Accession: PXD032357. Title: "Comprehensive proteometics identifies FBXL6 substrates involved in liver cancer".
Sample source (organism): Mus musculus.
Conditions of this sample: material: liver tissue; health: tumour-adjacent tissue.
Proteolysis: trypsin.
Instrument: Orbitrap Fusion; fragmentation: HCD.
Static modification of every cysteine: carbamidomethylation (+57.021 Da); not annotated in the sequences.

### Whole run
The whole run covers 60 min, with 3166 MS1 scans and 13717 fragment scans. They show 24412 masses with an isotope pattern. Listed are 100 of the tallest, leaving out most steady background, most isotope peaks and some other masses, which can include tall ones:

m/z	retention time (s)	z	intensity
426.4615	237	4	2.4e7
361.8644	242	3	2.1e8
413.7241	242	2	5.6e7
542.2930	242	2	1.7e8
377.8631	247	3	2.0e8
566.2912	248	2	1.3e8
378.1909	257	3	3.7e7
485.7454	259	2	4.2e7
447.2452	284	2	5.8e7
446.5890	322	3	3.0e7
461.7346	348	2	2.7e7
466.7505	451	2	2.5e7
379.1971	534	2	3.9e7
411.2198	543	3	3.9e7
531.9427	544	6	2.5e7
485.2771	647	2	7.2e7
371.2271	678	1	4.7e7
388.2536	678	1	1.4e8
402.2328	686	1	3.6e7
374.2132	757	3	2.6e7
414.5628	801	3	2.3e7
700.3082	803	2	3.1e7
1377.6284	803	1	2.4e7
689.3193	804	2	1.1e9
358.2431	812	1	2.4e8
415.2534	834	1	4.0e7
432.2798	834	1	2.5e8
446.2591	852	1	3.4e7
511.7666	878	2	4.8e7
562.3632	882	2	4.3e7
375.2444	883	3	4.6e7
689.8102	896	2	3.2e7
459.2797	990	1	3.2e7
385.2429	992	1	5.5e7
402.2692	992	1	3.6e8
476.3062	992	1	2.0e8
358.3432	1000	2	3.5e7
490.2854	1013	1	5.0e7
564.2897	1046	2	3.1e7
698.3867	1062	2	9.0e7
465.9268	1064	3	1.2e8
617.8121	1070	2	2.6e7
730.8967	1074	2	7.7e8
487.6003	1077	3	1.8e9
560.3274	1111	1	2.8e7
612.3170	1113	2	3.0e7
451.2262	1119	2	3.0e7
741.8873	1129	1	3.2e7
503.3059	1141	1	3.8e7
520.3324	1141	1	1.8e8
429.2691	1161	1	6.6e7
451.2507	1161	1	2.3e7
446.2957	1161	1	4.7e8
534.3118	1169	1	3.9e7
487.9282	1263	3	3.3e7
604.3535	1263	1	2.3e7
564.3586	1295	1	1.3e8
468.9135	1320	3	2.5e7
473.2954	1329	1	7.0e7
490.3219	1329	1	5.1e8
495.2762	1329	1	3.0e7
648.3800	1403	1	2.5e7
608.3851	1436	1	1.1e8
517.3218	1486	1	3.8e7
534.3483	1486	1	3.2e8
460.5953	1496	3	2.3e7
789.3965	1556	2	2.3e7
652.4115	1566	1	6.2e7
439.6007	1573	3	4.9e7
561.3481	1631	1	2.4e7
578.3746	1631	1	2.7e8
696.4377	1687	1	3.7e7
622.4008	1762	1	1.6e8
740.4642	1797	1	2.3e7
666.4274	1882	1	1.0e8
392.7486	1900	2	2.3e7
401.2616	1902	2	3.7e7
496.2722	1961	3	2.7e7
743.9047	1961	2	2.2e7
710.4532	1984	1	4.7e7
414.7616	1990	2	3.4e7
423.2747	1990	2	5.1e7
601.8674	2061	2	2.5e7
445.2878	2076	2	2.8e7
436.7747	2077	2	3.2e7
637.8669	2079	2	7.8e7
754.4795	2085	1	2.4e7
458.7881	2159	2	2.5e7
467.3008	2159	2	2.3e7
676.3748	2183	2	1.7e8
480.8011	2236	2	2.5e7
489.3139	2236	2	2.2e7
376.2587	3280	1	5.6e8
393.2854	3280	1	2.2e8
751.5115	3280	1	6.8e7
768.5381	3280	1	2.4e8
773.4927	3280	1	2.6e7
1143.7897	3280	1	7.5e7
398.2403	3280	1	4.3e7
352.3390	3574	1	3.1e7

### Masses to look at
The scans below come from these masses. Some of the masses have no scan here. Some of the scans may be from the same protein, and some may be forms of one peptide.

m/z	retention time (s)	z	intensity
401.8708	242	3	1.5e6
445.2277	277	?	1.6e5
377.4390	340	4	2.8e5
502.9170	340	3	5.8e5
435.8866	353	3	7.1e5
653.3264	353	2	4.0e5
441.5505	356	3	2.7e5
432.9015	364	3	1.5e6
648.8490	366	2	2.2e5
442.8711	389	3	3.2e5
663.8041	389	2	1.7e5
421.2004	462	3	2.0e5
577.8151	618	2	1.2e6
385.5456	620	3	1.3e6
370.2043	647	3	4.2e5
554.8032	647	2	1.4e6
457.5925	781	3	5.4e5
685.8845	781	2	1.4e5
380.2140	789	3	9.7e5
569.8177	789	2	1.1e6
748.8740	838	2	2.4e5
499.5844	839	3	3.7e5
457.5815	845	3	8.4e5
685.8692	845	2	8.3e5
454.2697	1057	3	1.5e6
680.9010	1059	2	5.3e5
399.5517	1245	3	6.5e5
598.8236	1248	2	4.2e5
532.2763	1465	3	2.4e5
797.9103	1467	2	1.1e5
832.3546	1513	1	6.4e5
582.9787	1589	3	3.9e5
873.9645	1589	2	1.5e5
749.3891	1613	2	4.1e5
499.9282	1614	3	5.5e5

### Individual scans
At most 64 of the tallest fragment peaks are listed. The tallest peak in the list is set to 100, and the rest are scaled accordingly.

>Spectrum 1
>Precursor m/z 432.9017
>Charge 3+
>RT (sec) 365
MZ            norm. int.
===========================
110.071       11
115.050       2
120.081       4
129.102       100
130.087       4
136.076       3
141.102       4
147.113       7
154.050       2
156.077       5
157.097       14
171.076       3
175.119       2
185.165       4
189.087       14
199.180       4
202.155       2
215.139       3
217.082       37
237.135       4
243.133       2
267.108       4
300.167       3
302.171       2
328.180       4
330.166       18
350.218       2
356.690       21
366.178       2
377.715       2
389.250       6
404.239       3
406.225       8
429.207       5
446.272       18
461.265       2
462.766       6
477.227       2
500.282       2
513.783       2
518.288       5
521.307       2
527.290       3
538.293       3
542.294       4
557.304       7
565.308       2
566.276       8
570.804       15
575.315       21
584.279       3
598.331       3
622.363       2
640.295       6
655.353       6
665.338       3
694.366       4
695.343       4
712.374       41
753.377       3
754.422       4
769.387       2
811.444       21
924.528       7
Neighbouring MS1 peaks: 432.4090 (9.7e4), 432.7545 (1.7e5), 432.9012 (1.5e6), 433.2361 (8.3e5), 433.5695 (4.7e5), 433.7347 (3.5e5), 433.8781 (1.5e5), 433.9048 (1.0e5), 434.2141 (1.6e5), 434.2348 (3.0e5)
Assigned peaks:
mz,ion
147.11,y1 +K
389.25,y2 +K[+114.0429]
446.27,y3 +G
575.32,y4 +E
712.37,y5 +H
356.69,y5^2
811.44,y6 +V
406.23,y6^2
924.53,y7 +I
462.77,y7^2
527.29,y8^2 +E
570.80,y9^2 +S
157.10,b2 +GV
130.09,y1-17
557.30,y4-18
694.37,y5-18
695.34,y5-17
518.29,y8-18^2
129.10,a2
189.09,int SE-28
215.14,int EI-28
217.08,int SE
237.14,int VH
243.13,int EI
267.11,int HE
300.17,int GK[+114.0429]
330.17,int SEI
350.22,int IVH
366.18,int VHE
429.21,int EGK[+114.0429]
110.07,immonium H
Suggested sequence: GVSEIVHEGK[+114.0429]K
Chance of being right: 99%

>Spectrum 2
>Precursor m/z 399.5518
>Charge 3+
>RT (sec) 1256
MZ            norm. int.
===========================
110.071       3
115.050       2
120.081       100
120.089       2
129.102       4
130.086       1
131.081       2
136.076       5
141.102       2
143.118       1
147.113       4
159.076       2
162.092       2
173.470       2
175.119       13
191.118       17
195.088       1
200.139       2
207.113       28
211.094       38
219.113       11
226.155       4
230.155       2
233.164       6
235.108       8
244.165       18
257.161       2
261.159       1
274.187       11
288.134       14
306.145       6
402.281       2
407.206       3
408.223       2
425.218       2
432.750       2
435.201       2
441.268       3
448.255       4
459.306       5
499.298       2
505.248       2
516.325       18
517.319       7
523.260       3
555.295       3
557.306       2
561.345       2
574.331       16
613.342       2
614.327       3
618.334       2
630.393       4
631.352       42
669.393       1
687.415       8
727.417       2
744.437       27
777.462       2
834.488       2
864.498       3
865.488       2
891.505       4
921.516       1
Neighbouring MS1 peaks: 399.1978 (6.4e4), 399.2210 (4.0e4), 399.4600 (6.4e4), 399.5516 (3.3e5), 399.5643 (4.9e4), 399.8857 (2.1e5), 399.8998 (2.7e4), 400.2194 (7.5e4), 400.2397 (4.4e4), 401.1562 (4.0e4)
Assigned peaks:
mz,ion
175.12,y1 +R
274.19,y2 +V
516.33,y3 +K[+114.0429]
631.35,y4 +D
744.44,y5 +I
891.51,y6 +F
219.11,b2 +FA
306.15,b3 +S
257.16,y2-17
499.30,y3-17
613.34,y4-18
614.33,y4-17
288.13,b3-18
435.20,b4-18
191.12,a2
131.08,int AS-28
159.08,int AS
207.11,int SF-28
233.16,int FI-28
235.11,int SF
261.16,int FI
120.08,immonium F
Suggested sequence: FASFIDK[+114.0429]VR
Chance of being right: 99%

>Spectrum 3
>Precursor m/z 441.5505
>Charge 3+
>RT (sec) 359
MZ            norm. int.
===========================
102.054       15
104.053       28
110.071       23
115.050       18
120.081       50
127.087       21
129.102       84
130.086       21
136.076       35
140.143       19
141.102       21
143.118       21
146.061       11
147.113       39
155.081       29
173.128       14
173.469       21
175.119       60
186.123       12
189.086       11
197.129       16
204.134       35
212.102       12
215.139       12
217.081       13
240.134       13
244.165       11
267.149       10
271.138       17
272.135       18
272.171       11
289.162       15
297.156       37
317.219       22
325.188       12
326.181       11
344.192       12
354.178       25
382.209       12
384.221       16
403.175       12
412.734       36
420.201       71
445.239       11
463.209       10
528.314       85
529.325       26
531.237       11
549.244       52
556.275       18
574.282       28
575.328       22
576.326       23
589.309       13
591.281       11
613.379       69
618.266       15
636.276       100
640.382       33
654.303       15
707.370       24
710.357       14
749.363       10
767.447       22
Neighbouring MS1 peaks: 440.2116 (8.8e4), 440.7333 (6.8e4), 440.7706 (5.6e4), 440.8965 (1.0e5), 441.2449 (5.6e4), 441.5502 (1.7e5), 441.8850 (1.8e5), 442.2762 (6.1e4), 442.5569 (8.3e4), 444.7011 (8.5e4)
Assigned peaks:
mz,ion
175.12,y1 +R
289.16,y2 +N
420.20,y3 +M
549.24,y4 +E
636.28,y5 +S
749.36,y6 +I
344.19,b2 +TK[+114.0429]
445.24,b3 +T
574.28,b4 +E
272.14,y2-17
403.18,y3-17
531.24,y4-18
618.27,y5-18
326.18,b2-18
556.28,b4-18
102.05,immonium E
104.05,immonium M
Suggested sequence: TK[+114.0429]TEISEMNR
Chance of being right: 99%

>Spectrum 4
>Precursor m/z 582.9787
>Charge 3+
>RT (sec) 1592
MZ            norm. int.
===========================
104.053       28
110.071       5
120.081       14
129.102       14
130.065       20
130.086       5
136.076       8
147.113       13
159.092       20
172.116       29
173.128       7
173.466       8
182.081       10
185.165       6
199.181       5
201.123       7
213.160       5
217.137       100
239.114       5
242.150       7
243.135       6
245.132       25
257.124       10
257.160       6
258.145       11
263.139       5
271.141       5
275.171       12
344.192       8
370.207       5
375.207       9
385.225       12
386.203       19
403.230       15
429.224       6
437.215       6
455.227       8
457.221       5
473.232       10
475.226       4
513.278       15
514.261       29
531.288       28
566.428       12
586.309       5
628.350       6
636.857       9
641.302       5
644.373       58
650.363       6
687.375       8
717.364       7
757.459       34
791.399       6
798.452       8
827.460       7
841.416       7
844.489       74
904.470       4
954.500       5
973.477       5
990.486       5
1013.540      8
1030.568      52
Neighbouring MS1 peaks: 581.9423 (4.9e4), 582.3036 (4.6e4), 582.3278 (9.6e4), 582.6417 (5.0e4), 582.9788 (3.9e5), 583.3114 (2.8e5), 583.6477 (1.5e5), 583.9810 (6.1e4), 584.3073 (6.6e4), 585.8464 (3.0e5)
Assigned peaks:
mz,ion
147.11,y1 +K
275.17,y2 +Q
403.23,y3 +Q
531.29,y4 +Q
644.37,y5 +L
757.46,y6 +L
844.49,y7 +S
1030.57,y8 +W
636.86,y9^2 +K[+114.0429]
687.38,y10^2 +T
245.13,b2 +ML
475.23,b4 +ET
717.36,b5 +K[+114.0429]
129.10,y1-18
130.09,y1-17
257.16,y2-18
258.15,y2-17
386.20,y3-17
513.28,y4-18
514.26,y4-17
827.46,y7-17
1013.54,y8-17
628.35,y9-17^2
217.14,a2
173.13,int SL-28
201.12,int SL
242.15,int LQ
243.14,int LE
257.12,int QQ
344.19,int TK[+114.0429]
370.21,int LQQ
429.22,int K[+114.0429]W
104.05,immonium M
159.09,immonium W
Suggested sequence: MLETK[+114.0429]WSLLQQQK
Chance of being right: 99%

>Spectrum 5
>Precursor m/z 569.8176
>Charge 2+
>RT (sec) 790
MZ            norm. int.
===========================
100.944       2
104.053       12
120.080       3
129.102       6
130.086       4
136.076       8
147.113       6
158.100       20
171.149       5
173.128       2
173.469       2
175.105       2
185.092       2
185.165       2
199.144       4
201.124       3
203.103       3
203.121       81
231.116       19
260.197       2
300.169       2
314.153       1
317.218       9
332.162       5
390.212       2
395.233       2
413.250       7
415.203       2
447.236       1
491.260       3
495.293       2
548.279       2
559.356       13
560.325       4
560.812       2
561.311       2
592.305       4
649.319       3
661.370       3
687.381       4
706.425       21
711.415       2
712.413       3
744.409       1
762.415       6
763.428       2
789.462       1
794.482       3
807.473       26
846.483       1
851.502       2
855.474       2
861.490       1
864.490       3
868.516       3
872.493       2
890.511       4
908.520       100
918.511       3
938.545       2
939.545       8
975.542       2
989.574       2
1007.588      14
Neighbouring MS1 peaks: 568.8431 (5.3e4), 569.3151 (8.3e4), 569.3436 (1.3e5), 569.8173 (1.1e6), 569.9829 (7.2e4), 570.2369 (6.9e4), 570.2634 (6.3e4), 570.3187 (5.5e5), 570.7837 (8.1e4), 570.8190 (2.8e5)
Assigned peaks:
mz,ion
147.11,y1 +K
260.20,y2 +I
317.22,y3 +G
559.36,y4 +K[+114.0429]
706.43,y5 +F
807.47,y6 +T
908.52,y7 +T
1007.59,y8 +V
231.12,b2 +MV
332.16,b3 +T
129.10,y1-18
130.09,y1-17
789.46,y6-18
395.23,y6-18^2
890.51,y7-18
989.57,y8-18
495.29,y8-18^2
314.15,b3-18
415.20,b4-18
203.12,a2
560.81,parent-18^2
173.13,int VT-28
185.09,int TT-18
201.12,int VT
203.10,int TT
300.17,int K[+114.0429]G
390.21,int FK[+114.0429]
413.25,int K[+114.0429]GI
447.24,int FK[+114.0429]G
491.26,int TFK[+114.0429]
548.28,int TFK[+114.0429]G
592.31,int TTFK[+114.0429]
104.05,immonium M
120.08,immonium F
561.31,parent-18^2+i
Suggested sequence: MVTTFK[+114.0429]GIK
Chance of being right: 99%

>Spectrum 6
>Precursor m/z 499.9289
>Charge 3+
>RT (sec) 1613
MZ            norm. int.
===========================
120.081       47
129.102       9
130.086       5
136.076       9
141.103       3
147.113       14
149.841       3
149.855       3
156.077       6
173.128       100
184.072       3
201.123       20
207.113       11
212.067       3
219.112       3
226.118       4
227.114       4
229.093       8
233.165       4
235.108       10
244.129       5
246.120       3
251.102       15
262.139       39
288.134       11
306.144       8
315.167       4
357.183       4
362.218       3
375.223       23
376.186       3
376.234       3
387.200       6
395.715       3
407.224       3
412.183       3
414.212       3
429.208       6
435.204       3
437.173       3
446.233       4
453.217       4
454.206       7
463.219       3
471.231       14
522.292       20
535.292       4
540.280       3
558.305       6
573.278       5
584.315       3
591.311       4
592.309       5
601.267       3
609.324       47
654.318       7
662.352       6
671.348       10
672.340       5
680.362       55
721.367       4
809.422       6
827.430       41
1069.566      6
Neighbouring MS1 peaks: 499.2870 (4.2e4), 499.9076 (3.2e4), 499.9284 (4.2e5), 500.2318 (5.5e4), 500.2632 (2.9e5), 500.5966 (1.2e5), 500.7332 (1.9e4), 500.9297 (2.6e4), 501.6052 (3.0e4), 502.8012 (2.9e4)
Assigned peaks:
mz,ion
147.11,y1 +K
262.14,y2 +D
375.22,y3 +I
522.29,y4 +F
609.32,y5 +S
680.36,y6 +A
827.43,y7 +F
1069.57,y8 +K[+114.0429]
535.29,y8^2
592.31,y9^2 +N
201.12,b2 +SL
315.17,b3 +N
429.21,b4 +N
671.35,b5 +K[+114.0429]
129.10,y1-18
130.09,y1-17
244.13,y2-18
591.31,y5-18
662.35,y6-18
809.42,y7-18
412.18,b4-17
654.32,b5-17
173.13,a2
207.11,int SF-28
219.11,int FA
229.09,int NN
235.11,int SF
288.13,int FAS-18
306.14,int FAS
376.19,int FID
463.22,int SFID
471.23,int NNK[+114.0429]
584.32,int LNNK[+114.0429]
120.08,immonium F
Suggested sequence: SLNNK[+114.0429]FASFIDK
Chance of being right: 99%

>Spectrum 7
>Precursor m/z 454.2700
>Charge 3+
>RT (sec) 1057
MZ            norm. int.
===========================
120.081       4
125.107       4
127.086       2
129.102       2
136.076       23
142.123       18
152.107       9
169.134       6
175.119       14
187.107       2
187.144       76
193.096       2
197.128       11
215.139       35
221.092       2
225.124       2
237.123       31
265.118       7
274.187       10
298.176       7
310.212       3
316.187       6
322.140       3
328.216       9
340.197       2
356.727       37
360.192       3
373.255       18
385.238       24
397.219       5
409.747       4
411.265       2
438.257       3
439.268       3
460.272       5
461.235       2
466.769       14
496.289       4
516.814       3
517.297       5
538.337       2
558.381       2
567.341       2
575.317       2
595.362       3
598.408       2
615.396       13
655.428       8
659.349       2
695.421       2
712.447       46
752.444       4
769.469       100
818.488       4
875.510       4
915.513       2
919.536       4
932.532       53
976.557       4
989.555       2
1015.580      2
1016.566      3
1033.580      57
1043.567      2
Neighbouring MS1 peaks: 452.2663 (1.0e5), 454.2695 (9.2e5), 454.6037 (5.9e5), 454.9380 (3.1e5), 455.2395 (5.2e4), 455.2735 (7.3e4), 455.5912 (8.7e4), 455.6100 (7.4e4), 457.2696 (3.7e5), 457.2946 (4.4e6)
Assigned peaks:
mz,ion
175.12,y1 +R
274.19,y2 +V
373.26,y3 +V
615.40,y4 +K[+114.0429]
712.45,y5 +P
356.73,y5^2
769.47,y6 +G
385.24,y6^2
932.53,y7 +Y
466.77,y7^2
1033.58,y8 +T
517.30,y8^2
215.14,b2 +LT
695.42,y5-17
752.44,y6-17
915.51,y7-17
197.13,b2-18
310.21,b3-18
411.27,b4-18
187.14,a2
193.10,int YG-28
221.09,int YG
237.12,int TY-28
265.12,int TY
298.18,int TIT-18
316.19,int TIT
322.14,int TYG
340.20,int PK[+114.0429]
397.22,int GPK[+114.0429]
439.27,int PK[+114.0429]V
496.29,int GPK[+114.0429]V
538.34,int PK[+114.0429]VV
136.08,immonium Y
Suggested sequence: LTITYGPK[+114.0429]VVR
Chance of being right: 99%

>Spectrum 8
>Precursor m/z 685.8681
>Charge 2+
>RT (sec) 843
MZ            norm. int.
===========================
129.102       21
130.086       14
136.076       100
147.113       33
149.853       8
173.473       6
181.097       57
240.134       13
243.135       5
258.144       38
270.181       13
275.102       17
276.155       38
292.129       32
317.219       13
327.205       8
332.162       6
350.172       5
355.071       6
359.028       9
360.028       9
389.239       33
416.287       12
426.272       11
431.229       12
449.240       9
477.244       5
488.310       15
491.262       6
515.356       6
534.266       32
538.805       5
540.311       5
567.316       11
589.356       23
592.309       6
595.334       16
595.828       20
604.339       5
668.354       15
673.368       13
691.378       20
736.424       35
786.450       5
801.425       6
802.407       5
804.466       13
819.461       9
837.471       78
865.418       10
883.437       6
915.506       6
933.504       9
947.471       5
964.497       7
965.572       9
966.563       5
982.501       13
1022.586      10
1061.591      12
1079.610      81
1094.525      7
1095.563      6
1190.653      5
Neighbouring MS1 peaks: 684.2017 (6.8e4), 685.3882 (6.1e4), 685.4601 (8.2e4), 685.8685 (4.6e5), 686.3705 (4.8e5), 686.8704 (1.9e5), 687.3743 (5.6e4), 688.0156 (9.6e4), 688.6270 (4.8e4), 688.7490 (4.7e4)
Assigned peaks:
mz,ion
147.11,y1 +K
276.16,y2 +E
389.24,y3 +I
488.31,y4 +V
589.36,y5 +T
736.42,y6 +F
837.47,y7 +T
1079.61,y8 +K[+114.0429]
540.31,y8^2
604.34,y9^2 +Q
292.13,b2 +YQ
534.27,b3 +K[+114.0429]
883.44,b6 +TFT
982.50,b7 +V
129.10,y1-18
130.09,y1-17
258.14,y2-18
819.46,y7-18
1061.59,y8-18
1190.65,y9-17
595.33,y9-18^2
595.83,y9-17^2
275.10,b2-17
865.42,b6-18
964.50,b7-18
243.14,int IE
332.16,int TFT-18
350.17,int TFT
449.24,int TFTV
491.26,int K[+114.0429]TF
592.31,int K[+114.0429]TFT
136.08,immonium Y
Suggested sequence: YQK[+114.0429]TFTVIEK
Chance of being right: 99%

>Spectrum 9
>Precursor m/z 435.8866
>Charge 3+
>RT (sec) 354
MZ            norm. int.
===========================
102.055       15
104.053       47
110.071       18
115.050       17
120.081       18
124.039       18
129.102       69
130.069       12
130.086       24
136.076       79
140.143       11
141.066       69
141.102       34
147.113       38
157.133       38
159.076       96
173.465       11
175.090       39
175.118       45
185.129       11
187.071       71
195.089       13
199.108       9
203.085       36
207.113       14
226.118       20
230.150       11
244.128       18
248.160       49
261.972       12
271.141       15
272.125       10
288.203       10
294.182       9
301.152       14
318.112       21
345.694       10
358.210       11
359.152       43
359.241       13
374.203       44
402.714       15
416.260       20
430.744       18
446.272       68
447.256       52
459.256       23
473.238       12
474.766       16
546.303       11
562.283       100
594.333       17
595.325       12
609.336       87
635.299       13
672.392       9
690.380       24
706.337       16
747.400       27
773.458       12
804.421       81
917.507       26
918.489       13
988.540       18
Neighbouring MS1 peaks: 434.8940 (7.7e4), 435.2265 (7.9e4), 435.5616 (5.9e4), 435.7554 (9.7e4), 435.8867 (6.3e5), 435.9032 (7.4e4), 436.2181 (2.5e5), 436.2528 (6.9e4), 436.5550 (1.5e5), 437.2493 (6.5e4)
Assigned peaks:
mz,ion
147.11,y1 +K
248.16,y2 +T
447.26,y4 +AQ
562.28,y5 +D
804.42,y6 +K[+114.0429]
402.71,y6^2
917.51,y7 +I
459.26,y7^2
988.54,y8 +A
187.07,b2 +GE
318.11,b3 +M
129.10,y1-18
130.09,y1-17
230.15,y2-18
358.21,y3-18
159.08,a2
301.15,int AQT
102.06,immonium E
104.05,immonium M
Suggested sequence: GEMAIK[+114.0429]DAQTK
Chance of being right: 99%

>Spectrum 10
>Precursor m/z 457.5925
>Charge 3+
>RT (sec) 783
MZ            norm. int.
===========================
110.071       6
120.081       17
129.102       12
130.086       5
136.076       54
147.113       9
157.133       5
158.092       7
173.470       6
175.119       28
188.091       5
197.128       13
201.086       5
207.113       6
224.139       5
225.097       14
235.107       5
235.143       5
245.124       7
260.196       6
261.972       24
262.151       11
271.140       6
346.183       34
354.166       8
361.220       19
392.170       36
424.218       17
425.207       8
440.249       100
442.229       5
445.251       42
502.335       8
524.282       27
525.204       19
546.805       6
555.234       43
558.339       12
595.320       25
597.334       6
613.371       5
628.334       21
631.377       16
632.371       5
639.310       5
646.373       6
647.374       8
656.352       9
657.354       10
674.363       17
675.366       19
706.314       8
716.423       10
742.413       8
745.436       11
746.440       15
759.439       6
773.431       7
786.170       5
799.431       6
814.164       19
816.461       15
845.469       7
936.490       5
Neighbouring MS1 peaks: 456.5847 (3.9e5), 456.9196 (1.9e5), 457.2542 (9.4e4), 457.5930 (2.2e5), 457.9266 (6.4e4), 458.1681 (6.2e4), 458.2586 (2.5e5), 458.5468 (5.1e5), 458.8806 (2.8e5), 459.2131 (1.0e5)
Assigned peaks:
mz,ion
147.11,y1 +K
260.20,y2 +L
502.34,y3 +K[+114.0429]
631.38,y4 +E
759.44,y5 +Q
816.46,y6 +G
442.23,b4
129.10,y1-18
130.09,y1-17
613.37,y4-18
742.41,y5-17
799.43,y6-17
224.14,b2-18
354.17,b3-17
424.22,b4-18
425.21,b4-17
Suggested sequence: QLEALGQEK[+114.0429]LK
Chance of being right: 99%

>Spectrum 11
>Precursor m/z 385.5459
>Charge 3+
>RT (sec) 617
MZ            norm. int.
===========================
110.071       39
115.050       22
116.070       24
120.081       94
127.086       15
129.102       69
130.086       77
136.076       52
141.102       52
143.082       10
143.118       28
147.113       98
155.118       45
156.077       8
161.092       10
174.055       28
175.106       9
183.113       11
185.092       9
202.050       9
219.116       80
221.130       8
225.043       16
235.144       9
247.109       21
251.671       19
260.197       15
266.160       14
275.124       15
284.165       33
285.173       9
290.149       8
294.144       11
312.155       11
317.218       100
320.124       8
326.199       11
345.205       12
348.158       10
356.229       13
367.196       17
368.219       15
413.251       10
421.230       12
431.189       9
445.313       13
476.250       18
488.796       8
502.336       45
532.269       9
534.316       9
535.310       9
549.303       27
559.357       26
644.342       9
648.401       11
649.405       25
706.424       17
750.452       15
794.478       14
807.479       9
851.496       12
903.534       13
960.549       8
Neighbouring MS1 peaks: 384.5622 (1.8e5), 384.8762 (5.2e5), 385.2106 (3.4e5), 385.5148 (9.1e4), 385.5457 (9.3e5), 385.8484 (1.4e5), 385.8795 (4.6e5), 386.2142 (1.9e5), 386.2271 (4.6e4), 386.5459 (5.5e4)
Relative to scan 5, the neutral mass is about 16.00 Da heavier. The peaks in common include scan 5's y1, y2, y3, y4, y5 and y6. Shifted by that mass: that scan's b2 to 247.11, b3 to 348.16.
Assigned peaks:
mz,ion
147.11,y1 +K
260.20,y2 +I
317.22,y3 +G
559.36,y4 +K[+114.0429]
706.42,y5 +F
807.48,y6 +T
247.11,b2 +M[+15.9949]V
348.16,b3 +T
129.10,y1-18
130.09,y1-17
345.21,y5-17^2
183.11,b2-64
219.12,a2
413.25,int K[+114.0429]GI
120.08,immonium F
Suggested sequence: M[+15.9949]VTTFK[+114.0429]GIK
Chance of being right: 99%

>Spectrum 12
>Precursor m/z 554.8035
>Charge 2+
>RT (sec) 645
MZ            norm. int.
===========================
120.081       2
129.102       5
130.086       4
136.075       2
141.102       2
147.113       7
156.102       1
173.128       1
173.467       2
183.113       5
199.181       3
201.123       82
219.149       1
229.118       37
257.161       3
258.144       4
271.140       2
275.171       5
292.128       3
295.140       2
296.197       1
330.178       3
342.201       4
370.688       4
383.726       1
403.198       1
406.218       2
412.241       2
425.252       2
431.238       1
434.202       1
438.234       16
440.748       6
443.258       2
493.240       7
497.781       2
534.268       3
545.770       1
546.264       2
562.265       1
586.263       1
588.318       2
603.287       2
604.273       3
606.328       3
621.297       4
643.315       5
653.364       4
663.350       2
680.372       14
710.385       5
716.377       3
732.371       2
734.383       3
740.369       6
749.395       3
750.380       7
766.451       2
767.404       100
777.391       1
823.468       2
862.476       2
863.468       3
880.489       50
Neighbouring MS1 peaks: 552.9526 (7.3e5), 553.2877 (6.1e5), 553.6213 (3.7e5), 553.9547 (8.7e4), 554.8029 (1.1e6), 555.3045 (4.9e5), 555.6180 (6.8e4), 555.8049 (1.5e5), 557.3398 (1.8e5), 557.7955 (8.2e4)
Assigned peaks:
mz,ion
147.11,y1 +K
275.17,y2 +Q
438.23,y3 +Y
680.37,y4 +K[+114.0429]
767.40,y5 +S
880.49,y6 +I
440.75,y6^2
229.12,b2 +DL
342.20,b3 +I
129.10,y1-18
130.09,y1-17
257.16,y2-18
258.14,y2-17
663.35,y4-17
749.40,y5-18
750.38,y5-17
862.48,y6-18
863.47,y6-17
653.36,b5-18
201.12,a2
292.13,int YQ
330.18,int SK[+114.0429]
425.25,int ISK[+114.0429]-18
443.26,int ISK[+114.0429]
493.24,int SK[+114.0429]Y
534.27,int K[+114.0429]YQ
606.33,int ISK[+114.0429]Y
621.30,int SK[+114.0429]YQ
136.08,immonium Y
Suggested sequence: DLISK[+114.0429]YQK
Chance of being right: 99%

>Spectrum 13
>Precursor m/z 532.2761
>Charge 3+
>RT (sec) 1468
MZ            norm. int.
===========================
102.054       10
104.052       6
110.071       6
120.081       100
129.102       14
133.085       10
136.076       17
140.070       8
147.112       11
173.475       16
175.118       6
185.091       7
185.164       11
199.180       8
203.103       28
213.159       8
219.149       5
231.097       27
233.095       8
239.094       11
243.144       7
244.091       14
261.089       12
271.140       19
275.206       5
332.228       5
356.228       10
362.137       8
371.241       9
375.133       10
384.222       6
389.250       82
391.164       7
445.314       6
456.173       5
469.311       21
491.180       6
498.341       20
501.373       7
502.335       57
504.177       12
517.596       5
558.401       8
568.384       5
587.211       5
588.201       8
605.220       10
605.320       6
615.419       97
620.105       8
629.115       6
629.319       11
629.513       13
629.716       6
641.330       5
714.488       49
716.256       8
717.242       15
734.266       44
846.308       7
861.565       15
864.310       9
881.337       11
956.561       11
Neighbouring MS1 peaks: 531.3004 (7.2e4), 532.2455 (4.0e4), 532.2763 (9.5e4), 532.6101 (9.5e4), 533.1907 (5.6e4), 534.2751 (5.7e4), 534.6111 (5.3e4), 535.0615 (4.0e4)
Assigned peaks:
mz,ion
147.11,y1 +K
389.25,y2 +K[+114.0429]
502.34,y3 +I
615.42,y4 +L
714.49,y5 +V
861.57,y6 +F
231.10,b2 +TE
362.14,b3 +M
491.18,b4 +E
605.22,b5 +N
734.27,b6 +E
881.34,b7 +F
129.10,y1-18
371.24,y2-18
587.21,b5-18
588.20,b5-17
716.26,b6-18
717.24,b6-17
864.31,b7-17
203.10,a2
185.16,int VL-28
213.16,int VL
233.10,int EM-28
244.09,int EN
261.09,int EM
356.23,int IK[+114.0429]
375.13,int MEN
391.16,int NEF
469.31,int LIK[+114.0429]
504.18,int EMEN
568.38,int VLIK[+114.0429]
102.05,immonium E
104.05,immonium M
120.08,immonium F
Suggested sequence: TEMENEFVLIK[+114.0429]K
Chance of being right: 99%

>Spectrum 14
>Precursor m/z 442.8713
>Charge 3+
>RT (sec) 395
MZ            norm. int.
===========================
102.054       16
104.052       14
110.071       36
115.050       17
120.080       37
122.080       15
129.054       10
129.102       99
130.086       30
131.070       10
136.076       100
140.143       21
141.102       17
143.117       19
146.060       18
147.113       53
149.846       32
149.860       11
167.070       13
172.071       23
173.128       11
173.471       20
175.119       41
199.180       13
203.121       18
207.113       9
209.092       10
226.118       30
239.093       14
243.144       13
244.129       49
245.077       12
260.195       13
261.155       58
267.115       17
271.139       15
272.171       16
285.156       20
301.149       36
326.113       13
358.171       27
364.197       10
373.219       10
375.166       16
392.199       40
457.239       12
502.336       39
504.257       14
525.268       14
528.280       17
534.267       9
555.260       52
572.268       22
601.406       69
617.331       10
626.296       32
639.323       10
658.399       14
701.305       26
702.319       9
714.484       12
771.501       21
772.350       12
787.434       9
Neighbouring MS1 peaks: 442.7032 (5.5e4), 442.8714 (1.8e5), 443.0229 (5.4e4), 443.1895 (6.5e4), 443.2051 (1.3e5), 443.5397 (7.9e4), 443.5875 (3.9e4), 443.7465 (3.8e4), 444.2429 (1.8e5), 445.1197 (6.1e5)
Assigned peaks:
mz,ion
147.11,y1 +K
261.16,y2 +N
392.20,y3 +M
555.26,y4 +Y
626.30,y5 +A
358.17,b2 +K[+114.0429]D
457.24,b3 +V
572.27,b4 +D
701.31,b5 +E
772.35,b6 +A
129.10,y1-18
130.09,y1-17
243.14,y2-18
244.13,y2-17
375.17,y3-17
102.05,immonium E
104.05,immonium M
136.08,immonium Y
Suggested sequence: K[+114.0429]DVDEAYMNK
Chance of being right: 99%

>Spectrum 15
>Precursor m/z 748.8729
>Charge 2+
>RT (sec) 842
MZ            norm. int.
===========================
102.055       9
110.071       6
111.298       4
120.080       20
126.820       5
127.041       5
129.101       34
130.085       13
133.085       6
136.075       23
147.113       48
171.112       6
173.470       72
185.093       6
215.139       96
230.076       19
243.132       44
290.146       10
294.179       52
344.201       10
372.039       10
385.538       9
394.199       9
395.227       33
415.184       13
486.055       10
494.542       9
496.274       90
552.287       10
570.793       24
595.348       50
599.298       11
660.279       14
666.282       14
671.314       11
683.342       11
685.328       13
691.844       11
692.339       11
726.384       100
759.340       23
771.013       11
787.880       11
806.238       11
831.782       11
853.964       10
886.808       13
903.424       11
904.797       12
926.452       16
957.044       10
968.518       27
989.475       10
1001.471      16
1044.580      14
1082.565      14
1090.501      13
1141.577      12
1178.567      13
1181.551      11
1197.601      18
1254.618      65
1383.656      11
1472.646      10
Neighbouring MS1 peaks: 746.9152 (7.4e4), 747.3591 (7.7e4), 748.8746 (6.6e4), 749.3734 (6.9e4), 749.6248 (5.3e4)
Assigned peaks:
mz,ion
147.11,y1 +K
294.18,y2 +F
395.23,y3 +T
496.27,y4 +T
595.35,y5 +V
726.38,y6 +M
968.52,y7 +K[+114.0429]
1082.57,y8 +N
1197.60,y9 +D
599.30,y9^2
1254.62,y10 +G
1383.66,y11 +E
692.34,y11^2
243.13,b2 +LE
415.18,b4 +GD
1001.47,b8
129.10,y1-18
130.09,y1-17
215.14,a2
230.08,int DN
102.06,immonium E
120.08,immonium F
Suggested sequence: LEGDNK[+114.0429]MVTTFK
Chance of being right: 99%

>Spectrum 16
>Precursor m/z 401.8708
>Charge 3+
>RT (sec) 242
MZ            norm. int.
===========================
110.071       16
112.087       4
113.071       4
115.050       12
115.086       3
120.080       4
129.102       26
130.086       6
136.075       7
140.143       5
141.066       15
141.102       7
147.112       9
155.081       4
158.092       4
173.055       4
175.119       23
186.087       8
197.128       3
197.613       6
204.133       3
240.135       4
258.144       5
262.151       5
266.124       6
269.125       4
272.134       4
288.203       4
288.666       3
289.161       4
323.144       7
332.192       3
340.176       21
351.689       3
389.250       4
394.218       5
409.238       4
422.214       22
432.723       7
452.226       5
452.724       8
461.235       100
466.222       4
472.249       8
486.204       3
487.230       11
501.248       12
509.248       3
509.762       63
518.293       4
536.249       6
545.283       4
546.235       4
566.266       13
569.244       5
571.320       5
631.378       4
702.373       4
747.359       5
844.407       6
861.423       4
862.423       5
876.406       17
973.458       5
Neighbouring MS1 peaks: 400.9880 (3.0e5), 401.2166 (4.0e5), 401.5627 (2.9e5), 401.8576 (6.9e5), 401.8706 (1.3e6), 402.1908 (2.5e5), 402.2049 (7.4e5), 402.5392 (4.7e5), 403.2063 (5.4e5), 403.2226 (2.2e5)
Assigned peaks:
mz,ion
175.12,y1 +R
289.16,y2 +N
452.23,y3 +Y
509.25,y4 +G
566.27,y5 +G
432.72,y7^2 +NR[+28.0313]
461.24,y8^2 +G
509.76,y9^2 +P
340.18,y9^3
545.28,y10^2 +A
115.05,b2 +GG
186.09,b3 +A
272.13,y2-17
452.72,y8-17^2
501.25,y9-17^2
158.09,a3
155.08,int PG
269.13,int PGN
112.09,immonium R-17
136.08,immonium Y
Suggested sequence: GGAPGNR[+28.0313]GGYNR
Chance of being right: 85%

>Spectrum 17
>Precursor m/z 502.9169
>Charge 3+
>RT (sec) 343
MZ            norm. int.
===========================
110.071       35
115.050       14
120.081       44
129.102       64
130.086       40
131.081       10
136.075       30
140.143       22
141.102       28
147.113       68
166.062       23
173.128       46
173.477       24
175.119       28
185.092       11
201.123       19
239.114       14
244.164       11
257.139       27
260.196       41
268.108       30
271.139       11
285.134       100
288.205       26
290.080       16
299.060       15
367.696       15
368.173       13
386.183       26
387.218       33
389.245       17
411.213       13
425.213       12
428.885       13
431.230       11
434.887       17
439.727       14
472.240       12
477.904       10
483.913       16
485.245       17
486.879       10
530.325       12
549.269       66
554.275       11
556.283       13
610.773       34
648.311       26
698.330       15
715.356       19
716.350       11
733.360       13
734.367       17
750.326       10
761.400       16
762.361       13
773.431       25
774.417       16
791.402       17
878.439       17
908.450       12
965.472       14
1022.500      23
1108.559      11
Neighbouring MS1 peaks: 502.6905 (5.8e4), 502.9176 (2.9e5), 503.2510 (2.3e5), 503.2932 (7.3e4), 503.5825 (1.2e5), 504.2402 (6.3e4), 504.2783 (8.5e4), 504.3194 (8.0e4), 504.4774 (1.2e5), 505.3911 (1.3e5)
Assigned peaks:
mz,ion
147.11,y1 +K
260.20,y2 +I
389.25,y3 +E
549.27,y4 +C
791.40,y5 +K[+114.0429]
878.44,y6 +S
439.73,y6^2
1022.50,y8 +SG
285.13,b2 +FH
386.18,b3 +T
485.25,b4 +V
716.35,b7 +SGS
129.10,y1-18
130.09,y1-17
368.17,b3-18
554.28,b5-18
698.33,b7-18
257.14,a2
173.13,int TV-28
201.12,int TV
239.11,int HT
290.08,int CE
425.21,int HTVS
110.07,immonium H
120.08,immonium F
Suggested sequence: FHTVSGSK[+114.0429]CEIK
Chance of being right: 99%

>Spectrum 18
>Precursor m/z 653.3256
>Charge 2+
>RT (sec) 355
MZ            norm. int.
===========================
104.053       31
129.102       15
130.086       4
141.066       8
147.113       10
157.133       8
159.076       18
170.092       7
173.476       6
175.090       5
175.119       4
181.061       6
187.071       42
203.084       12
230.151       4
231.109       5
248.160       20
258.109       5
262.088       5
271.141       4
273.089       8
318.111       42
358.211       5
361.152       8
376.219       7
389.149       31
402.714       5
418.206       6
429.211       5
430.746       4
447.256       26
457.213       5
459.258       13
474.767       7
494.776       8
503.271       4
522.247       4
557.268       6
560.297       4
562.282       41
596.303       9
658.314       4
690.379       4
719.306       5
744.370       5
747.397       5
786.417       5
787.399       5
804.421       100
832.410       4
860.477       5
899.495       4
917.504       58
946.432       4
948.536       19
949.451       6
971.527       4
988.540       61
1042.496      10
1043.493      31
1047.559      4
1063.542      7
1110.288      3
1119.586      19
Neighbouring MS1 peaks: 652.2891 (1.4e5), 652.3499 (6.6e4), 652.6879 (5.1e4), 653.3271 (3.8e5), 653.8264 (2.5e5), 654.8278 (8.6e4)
The same neutral mass as scan 9, in a different charge state and at about the same time. Shared peaks include that scan's y2, y4, y5, y6, y6^2, y7, y7^2 and y8.
Assigned peaks:
mz,ion
147.11,y1 +K
248.16,y2 +T
376.22,y3 +Q
447.26,y4 +A
562.28,y5 +D
804.42,y6 +K[+114.0429]
402.71,y6^2
917.50,y7 +I
459.26,y7^2
988.54,y8 +A
494.78,y8^2
1119.59,y9 +M
560.30,y9^2
187.07,b2 +GE
318.11,b3 +M
389.15,b4 +A
744.37,b6 +IK[+114.0429]
129.10,y1-18
130.09,y1-17
230.15,y2-18
358.21,y3-18
786.42,y6-18
787.40,y6-17
899.50,y7-18
159.08,a2
361.15,a4
175.09,int MA-28
203.08,int MA
429.21,int K[+114.0429]DA
557.27,int K[+114.0429]DAQ
104.05,immonium M
Suggested sequence: GEMAIK[+114.0429]DAQTK
Chance of being right: 99%

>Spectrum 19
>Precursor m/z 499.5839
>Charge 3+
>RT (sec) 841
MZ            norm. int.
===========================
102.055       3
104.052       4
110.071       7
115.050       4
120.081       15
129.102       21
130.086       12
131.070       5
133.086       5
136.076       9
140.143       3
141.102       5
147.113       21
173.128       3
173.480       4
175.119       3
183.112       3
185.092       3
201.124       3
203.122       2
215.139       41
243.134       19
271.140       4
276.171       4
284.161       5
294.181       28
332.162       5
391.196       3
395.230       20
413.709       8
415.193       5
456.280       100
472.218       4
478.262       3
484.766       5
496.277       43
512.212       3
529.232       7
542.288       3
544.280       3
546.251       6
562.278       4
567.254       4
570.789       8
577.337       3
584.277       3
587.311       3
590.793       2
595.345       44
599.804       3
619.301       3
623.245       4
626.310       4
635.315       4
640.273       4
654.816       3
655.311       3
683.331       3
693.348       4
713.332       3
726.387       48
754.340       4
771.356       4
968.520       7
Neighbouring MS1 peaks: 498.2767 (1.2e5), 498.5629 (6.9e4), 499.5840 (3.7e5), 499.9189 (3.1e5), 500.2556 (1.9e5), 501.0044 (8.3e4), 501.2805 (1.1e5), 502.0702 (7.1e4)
The same neutral mass as scan 15, in a different charge state and at about the same time. Shared peaks include scan 15's b2, y1, y2, y3, y4, y5, y6 and y7.
Assigned peaks:
mz,ion
147.11,y1 +K
294.18,y2 +F
395.23,y3 +T
496.28,y4 +T
595.35,y5 +V
726.39,y6 +M
968.52,y7 +K[+114.0429]
484.77,y7^2
243.13,b2 +LE
529.23,b5 +GDN
771.36,b6 +K[+114.0429]
129.10,y1-18
130.09,y1-17
276.17,y2-18
478.26,y4-18
577.34,y5-18
590.79,y9-17^2
619.30,y10-17^2
683.33,y11-18^2
754.34,b6-17
215.14,a2
173.13,int VT-28
183.11,int VT-18
201.12,int VT
332.16,int MVT
472.22,int DNK[+114.0429]
102.06,immonium E
104.05,immonium M
120.08,immonium F
Suggested sequence: LEGDNK[+114.0429]MVTTFK
Chance of being right: 99%

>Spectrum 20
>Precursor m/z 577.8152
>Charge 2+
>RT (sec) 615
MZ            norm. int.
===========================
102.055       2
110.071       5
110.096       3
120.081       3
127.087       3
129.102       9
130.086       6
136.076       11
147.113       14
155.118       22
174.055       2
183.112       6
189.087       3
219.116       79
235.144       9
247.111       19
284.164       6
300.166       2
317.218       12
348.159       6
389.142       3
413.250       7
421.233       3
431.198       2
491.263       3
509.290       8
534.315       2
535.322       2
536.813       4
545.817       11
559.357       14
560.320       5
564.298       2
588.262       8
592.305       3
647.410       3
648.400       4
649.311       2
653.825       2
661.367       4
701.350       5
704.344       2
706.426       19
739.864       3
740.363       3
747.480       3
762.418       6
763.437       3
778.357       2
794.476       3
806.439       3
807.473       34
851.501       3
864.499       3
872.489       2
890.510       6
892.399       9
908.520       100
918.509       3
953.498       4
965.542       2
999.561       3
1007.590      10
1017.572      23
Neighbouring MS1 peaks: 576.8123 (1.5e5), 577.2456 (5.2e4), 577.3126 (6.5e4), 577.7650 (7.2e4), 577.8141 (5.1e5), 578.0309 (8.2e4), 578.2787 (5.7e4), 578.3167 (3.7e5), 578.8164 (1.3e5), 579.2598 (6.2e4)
The same neutral mass as scan 11, in a different charge state and at about the same time. Shared peaks include that scan's b2, b3, y1, y3, y4, y5 and y6.
Assigned peaks:
mz,ion
147.11,y1 +K
317.22,y3 +GI
559.36,y4 +K[+114.0429]
706.43,y5 +F
807.47,y6 +T
908.52,y7 +T
1007.59,y8 +V
247.11,b2 +M[+15.9949]V
348.16,b3 +T
129.10,y1-18
130.09,y1-17
890.51,y7-18
183.11,b2-64
431.20,b4-18
219.12,a2
545.82,parent-64^2
300.17,int K[+114.0429]G
413.25,int K[+114.0429]GI
491.26,int TFK[+114.0429]
560.32,int FK[+114.0429]GI
592.31,int TTFK[+114.0429]
120.08,immonium F
Suggested sequence: M[+15.9949]VTTFK[+114.0429]GIK
Chance of being right: 99%

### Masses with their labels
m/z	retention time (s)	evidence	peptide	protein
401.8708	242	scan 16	GGAPGNR[+28.0313]GGYNR	Hnrnpu
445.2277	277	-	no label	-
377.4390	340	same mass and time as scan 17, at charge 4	FHTVSGSK[+114.0429]CEIK	Hnrnpab
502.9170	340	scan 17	FHTVSGSK[+114.0429]CEIK	Hnrnpab
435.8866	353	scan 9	GEMAIK[+114.0429]DAQTK	Krt8 (or a close relative)
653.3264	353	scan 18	GEMAIK[+114.0429]DAQTK	Krt8 (or a close relative)
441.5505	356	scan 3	TK[+114.0429]TEISEMNR	Krt8 (or a close relative)
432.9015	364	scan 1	GVSEIVHEGK[+114.0429]K	Fabp1
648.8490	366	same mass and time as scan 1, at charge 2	GVSEIVHEGK[+114.0429]K	Fabp1
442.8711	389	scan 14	K[+114.0429]DVDEAYMNK	Krt8 (or a close relative)
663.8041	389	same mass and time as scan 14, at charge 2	K[+114.0429]DVDEAYMNK	Krt8 (or a close relative)
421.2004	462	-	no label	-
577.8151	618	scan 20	M[+15.9949]VTTFK[+114.0429]GIK	Fabp1
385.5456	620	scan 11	M[+15.9949]VTTFK[+114.0429]GIK	Fabp1
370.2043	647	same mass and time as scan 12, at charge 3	DLISK[+114.0429]YQK	Ech1
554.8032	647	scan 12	DLISK[+114.0429]YQK	Ech1
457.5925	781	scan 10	QLEALGQEK[+114.0429]LK	Krt8 (or a close relative)
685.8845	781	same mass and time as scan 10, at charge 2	QLEALGQEK[+114.0429]LK	Krt8 (or a close relative)
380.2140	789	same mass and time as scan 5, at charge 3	MVTTFK[+114.0429]GIK	Fabp1
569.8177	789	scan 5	MVTTFK[+114.0429]GIK	Fabp1
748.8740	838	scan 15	LEGDNK[+114.0429]MVTTFK	Fabp1
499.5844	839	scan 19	LEGDNK[+114.0429]MVTTFK	Fabp1
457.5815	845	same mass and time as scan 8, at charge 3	YQK[+114.0429]TFTVIEK	Ech1
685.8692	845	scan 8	YQK[+114.0429]TFTVIEK	Ech1
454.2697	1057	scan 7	LTITYGPK[+114.0429]VVR	Fabp1
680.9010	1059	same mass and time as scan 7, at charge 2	LTITYGPK[+114.0429]VVR	Fabp1
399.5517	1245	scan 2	FASFIDK[+114.0429]VR	Krt8 (or a close relative)
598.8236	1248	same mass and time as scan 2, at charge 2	FASFIDK[+114.0429]VR	Krt8 (or a close relative)
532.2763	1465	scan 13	TEMENEFVLIK[+114.0429]K	Krt8 (or a close relative)
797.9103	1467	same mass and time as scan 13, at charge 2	TEMENEFVLIK[+114.0429]K	Krt8 (or a close relative)
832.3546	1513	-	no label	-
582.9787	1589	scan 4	MLETK[+114.0429]WSLLQQQK	Krt8 (or a close relative)
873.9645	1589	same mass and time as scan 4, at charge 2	MLETK[+114.0429]WSLLQQQK	Krt8 (or a close relative)
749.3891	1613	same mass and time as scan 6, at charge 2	SLNNK[+114.0429]FASFIDK	Krt8 (or a close relative)
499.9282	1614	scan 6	SLNNK[+114.0429]FASFIDK	Krt8 (or a close relative)

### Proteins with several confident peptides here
- Scans 1, 5, 7, 11, 15, 19 and 20: 4 peptides of Fatty acid-binding protein, liver (Fabp1, P12710). These scans cover residues 37-47, 50-60 and 85-99 of its 127 residues.
- Scans 2, 3, 4, 6, 9, 10, 13, 14 and 18: 8 peptides of Keratin, type II cytoskeletal 8 (Krt8, P11679). These scans cover residues 103-116, 124-136, 156-166, 193-213, 309-318 and 348-358 of its 490 residues. 1 of the peptides could also come from a close relative.
- Scans 8 and 12: 2 peptides of Delta(3,5)-Delta(2,4)-dienoyl-CoA isomerase, mitochondrial (Ech1, O35459). These scans cover residues 143-157 of its 327 residues.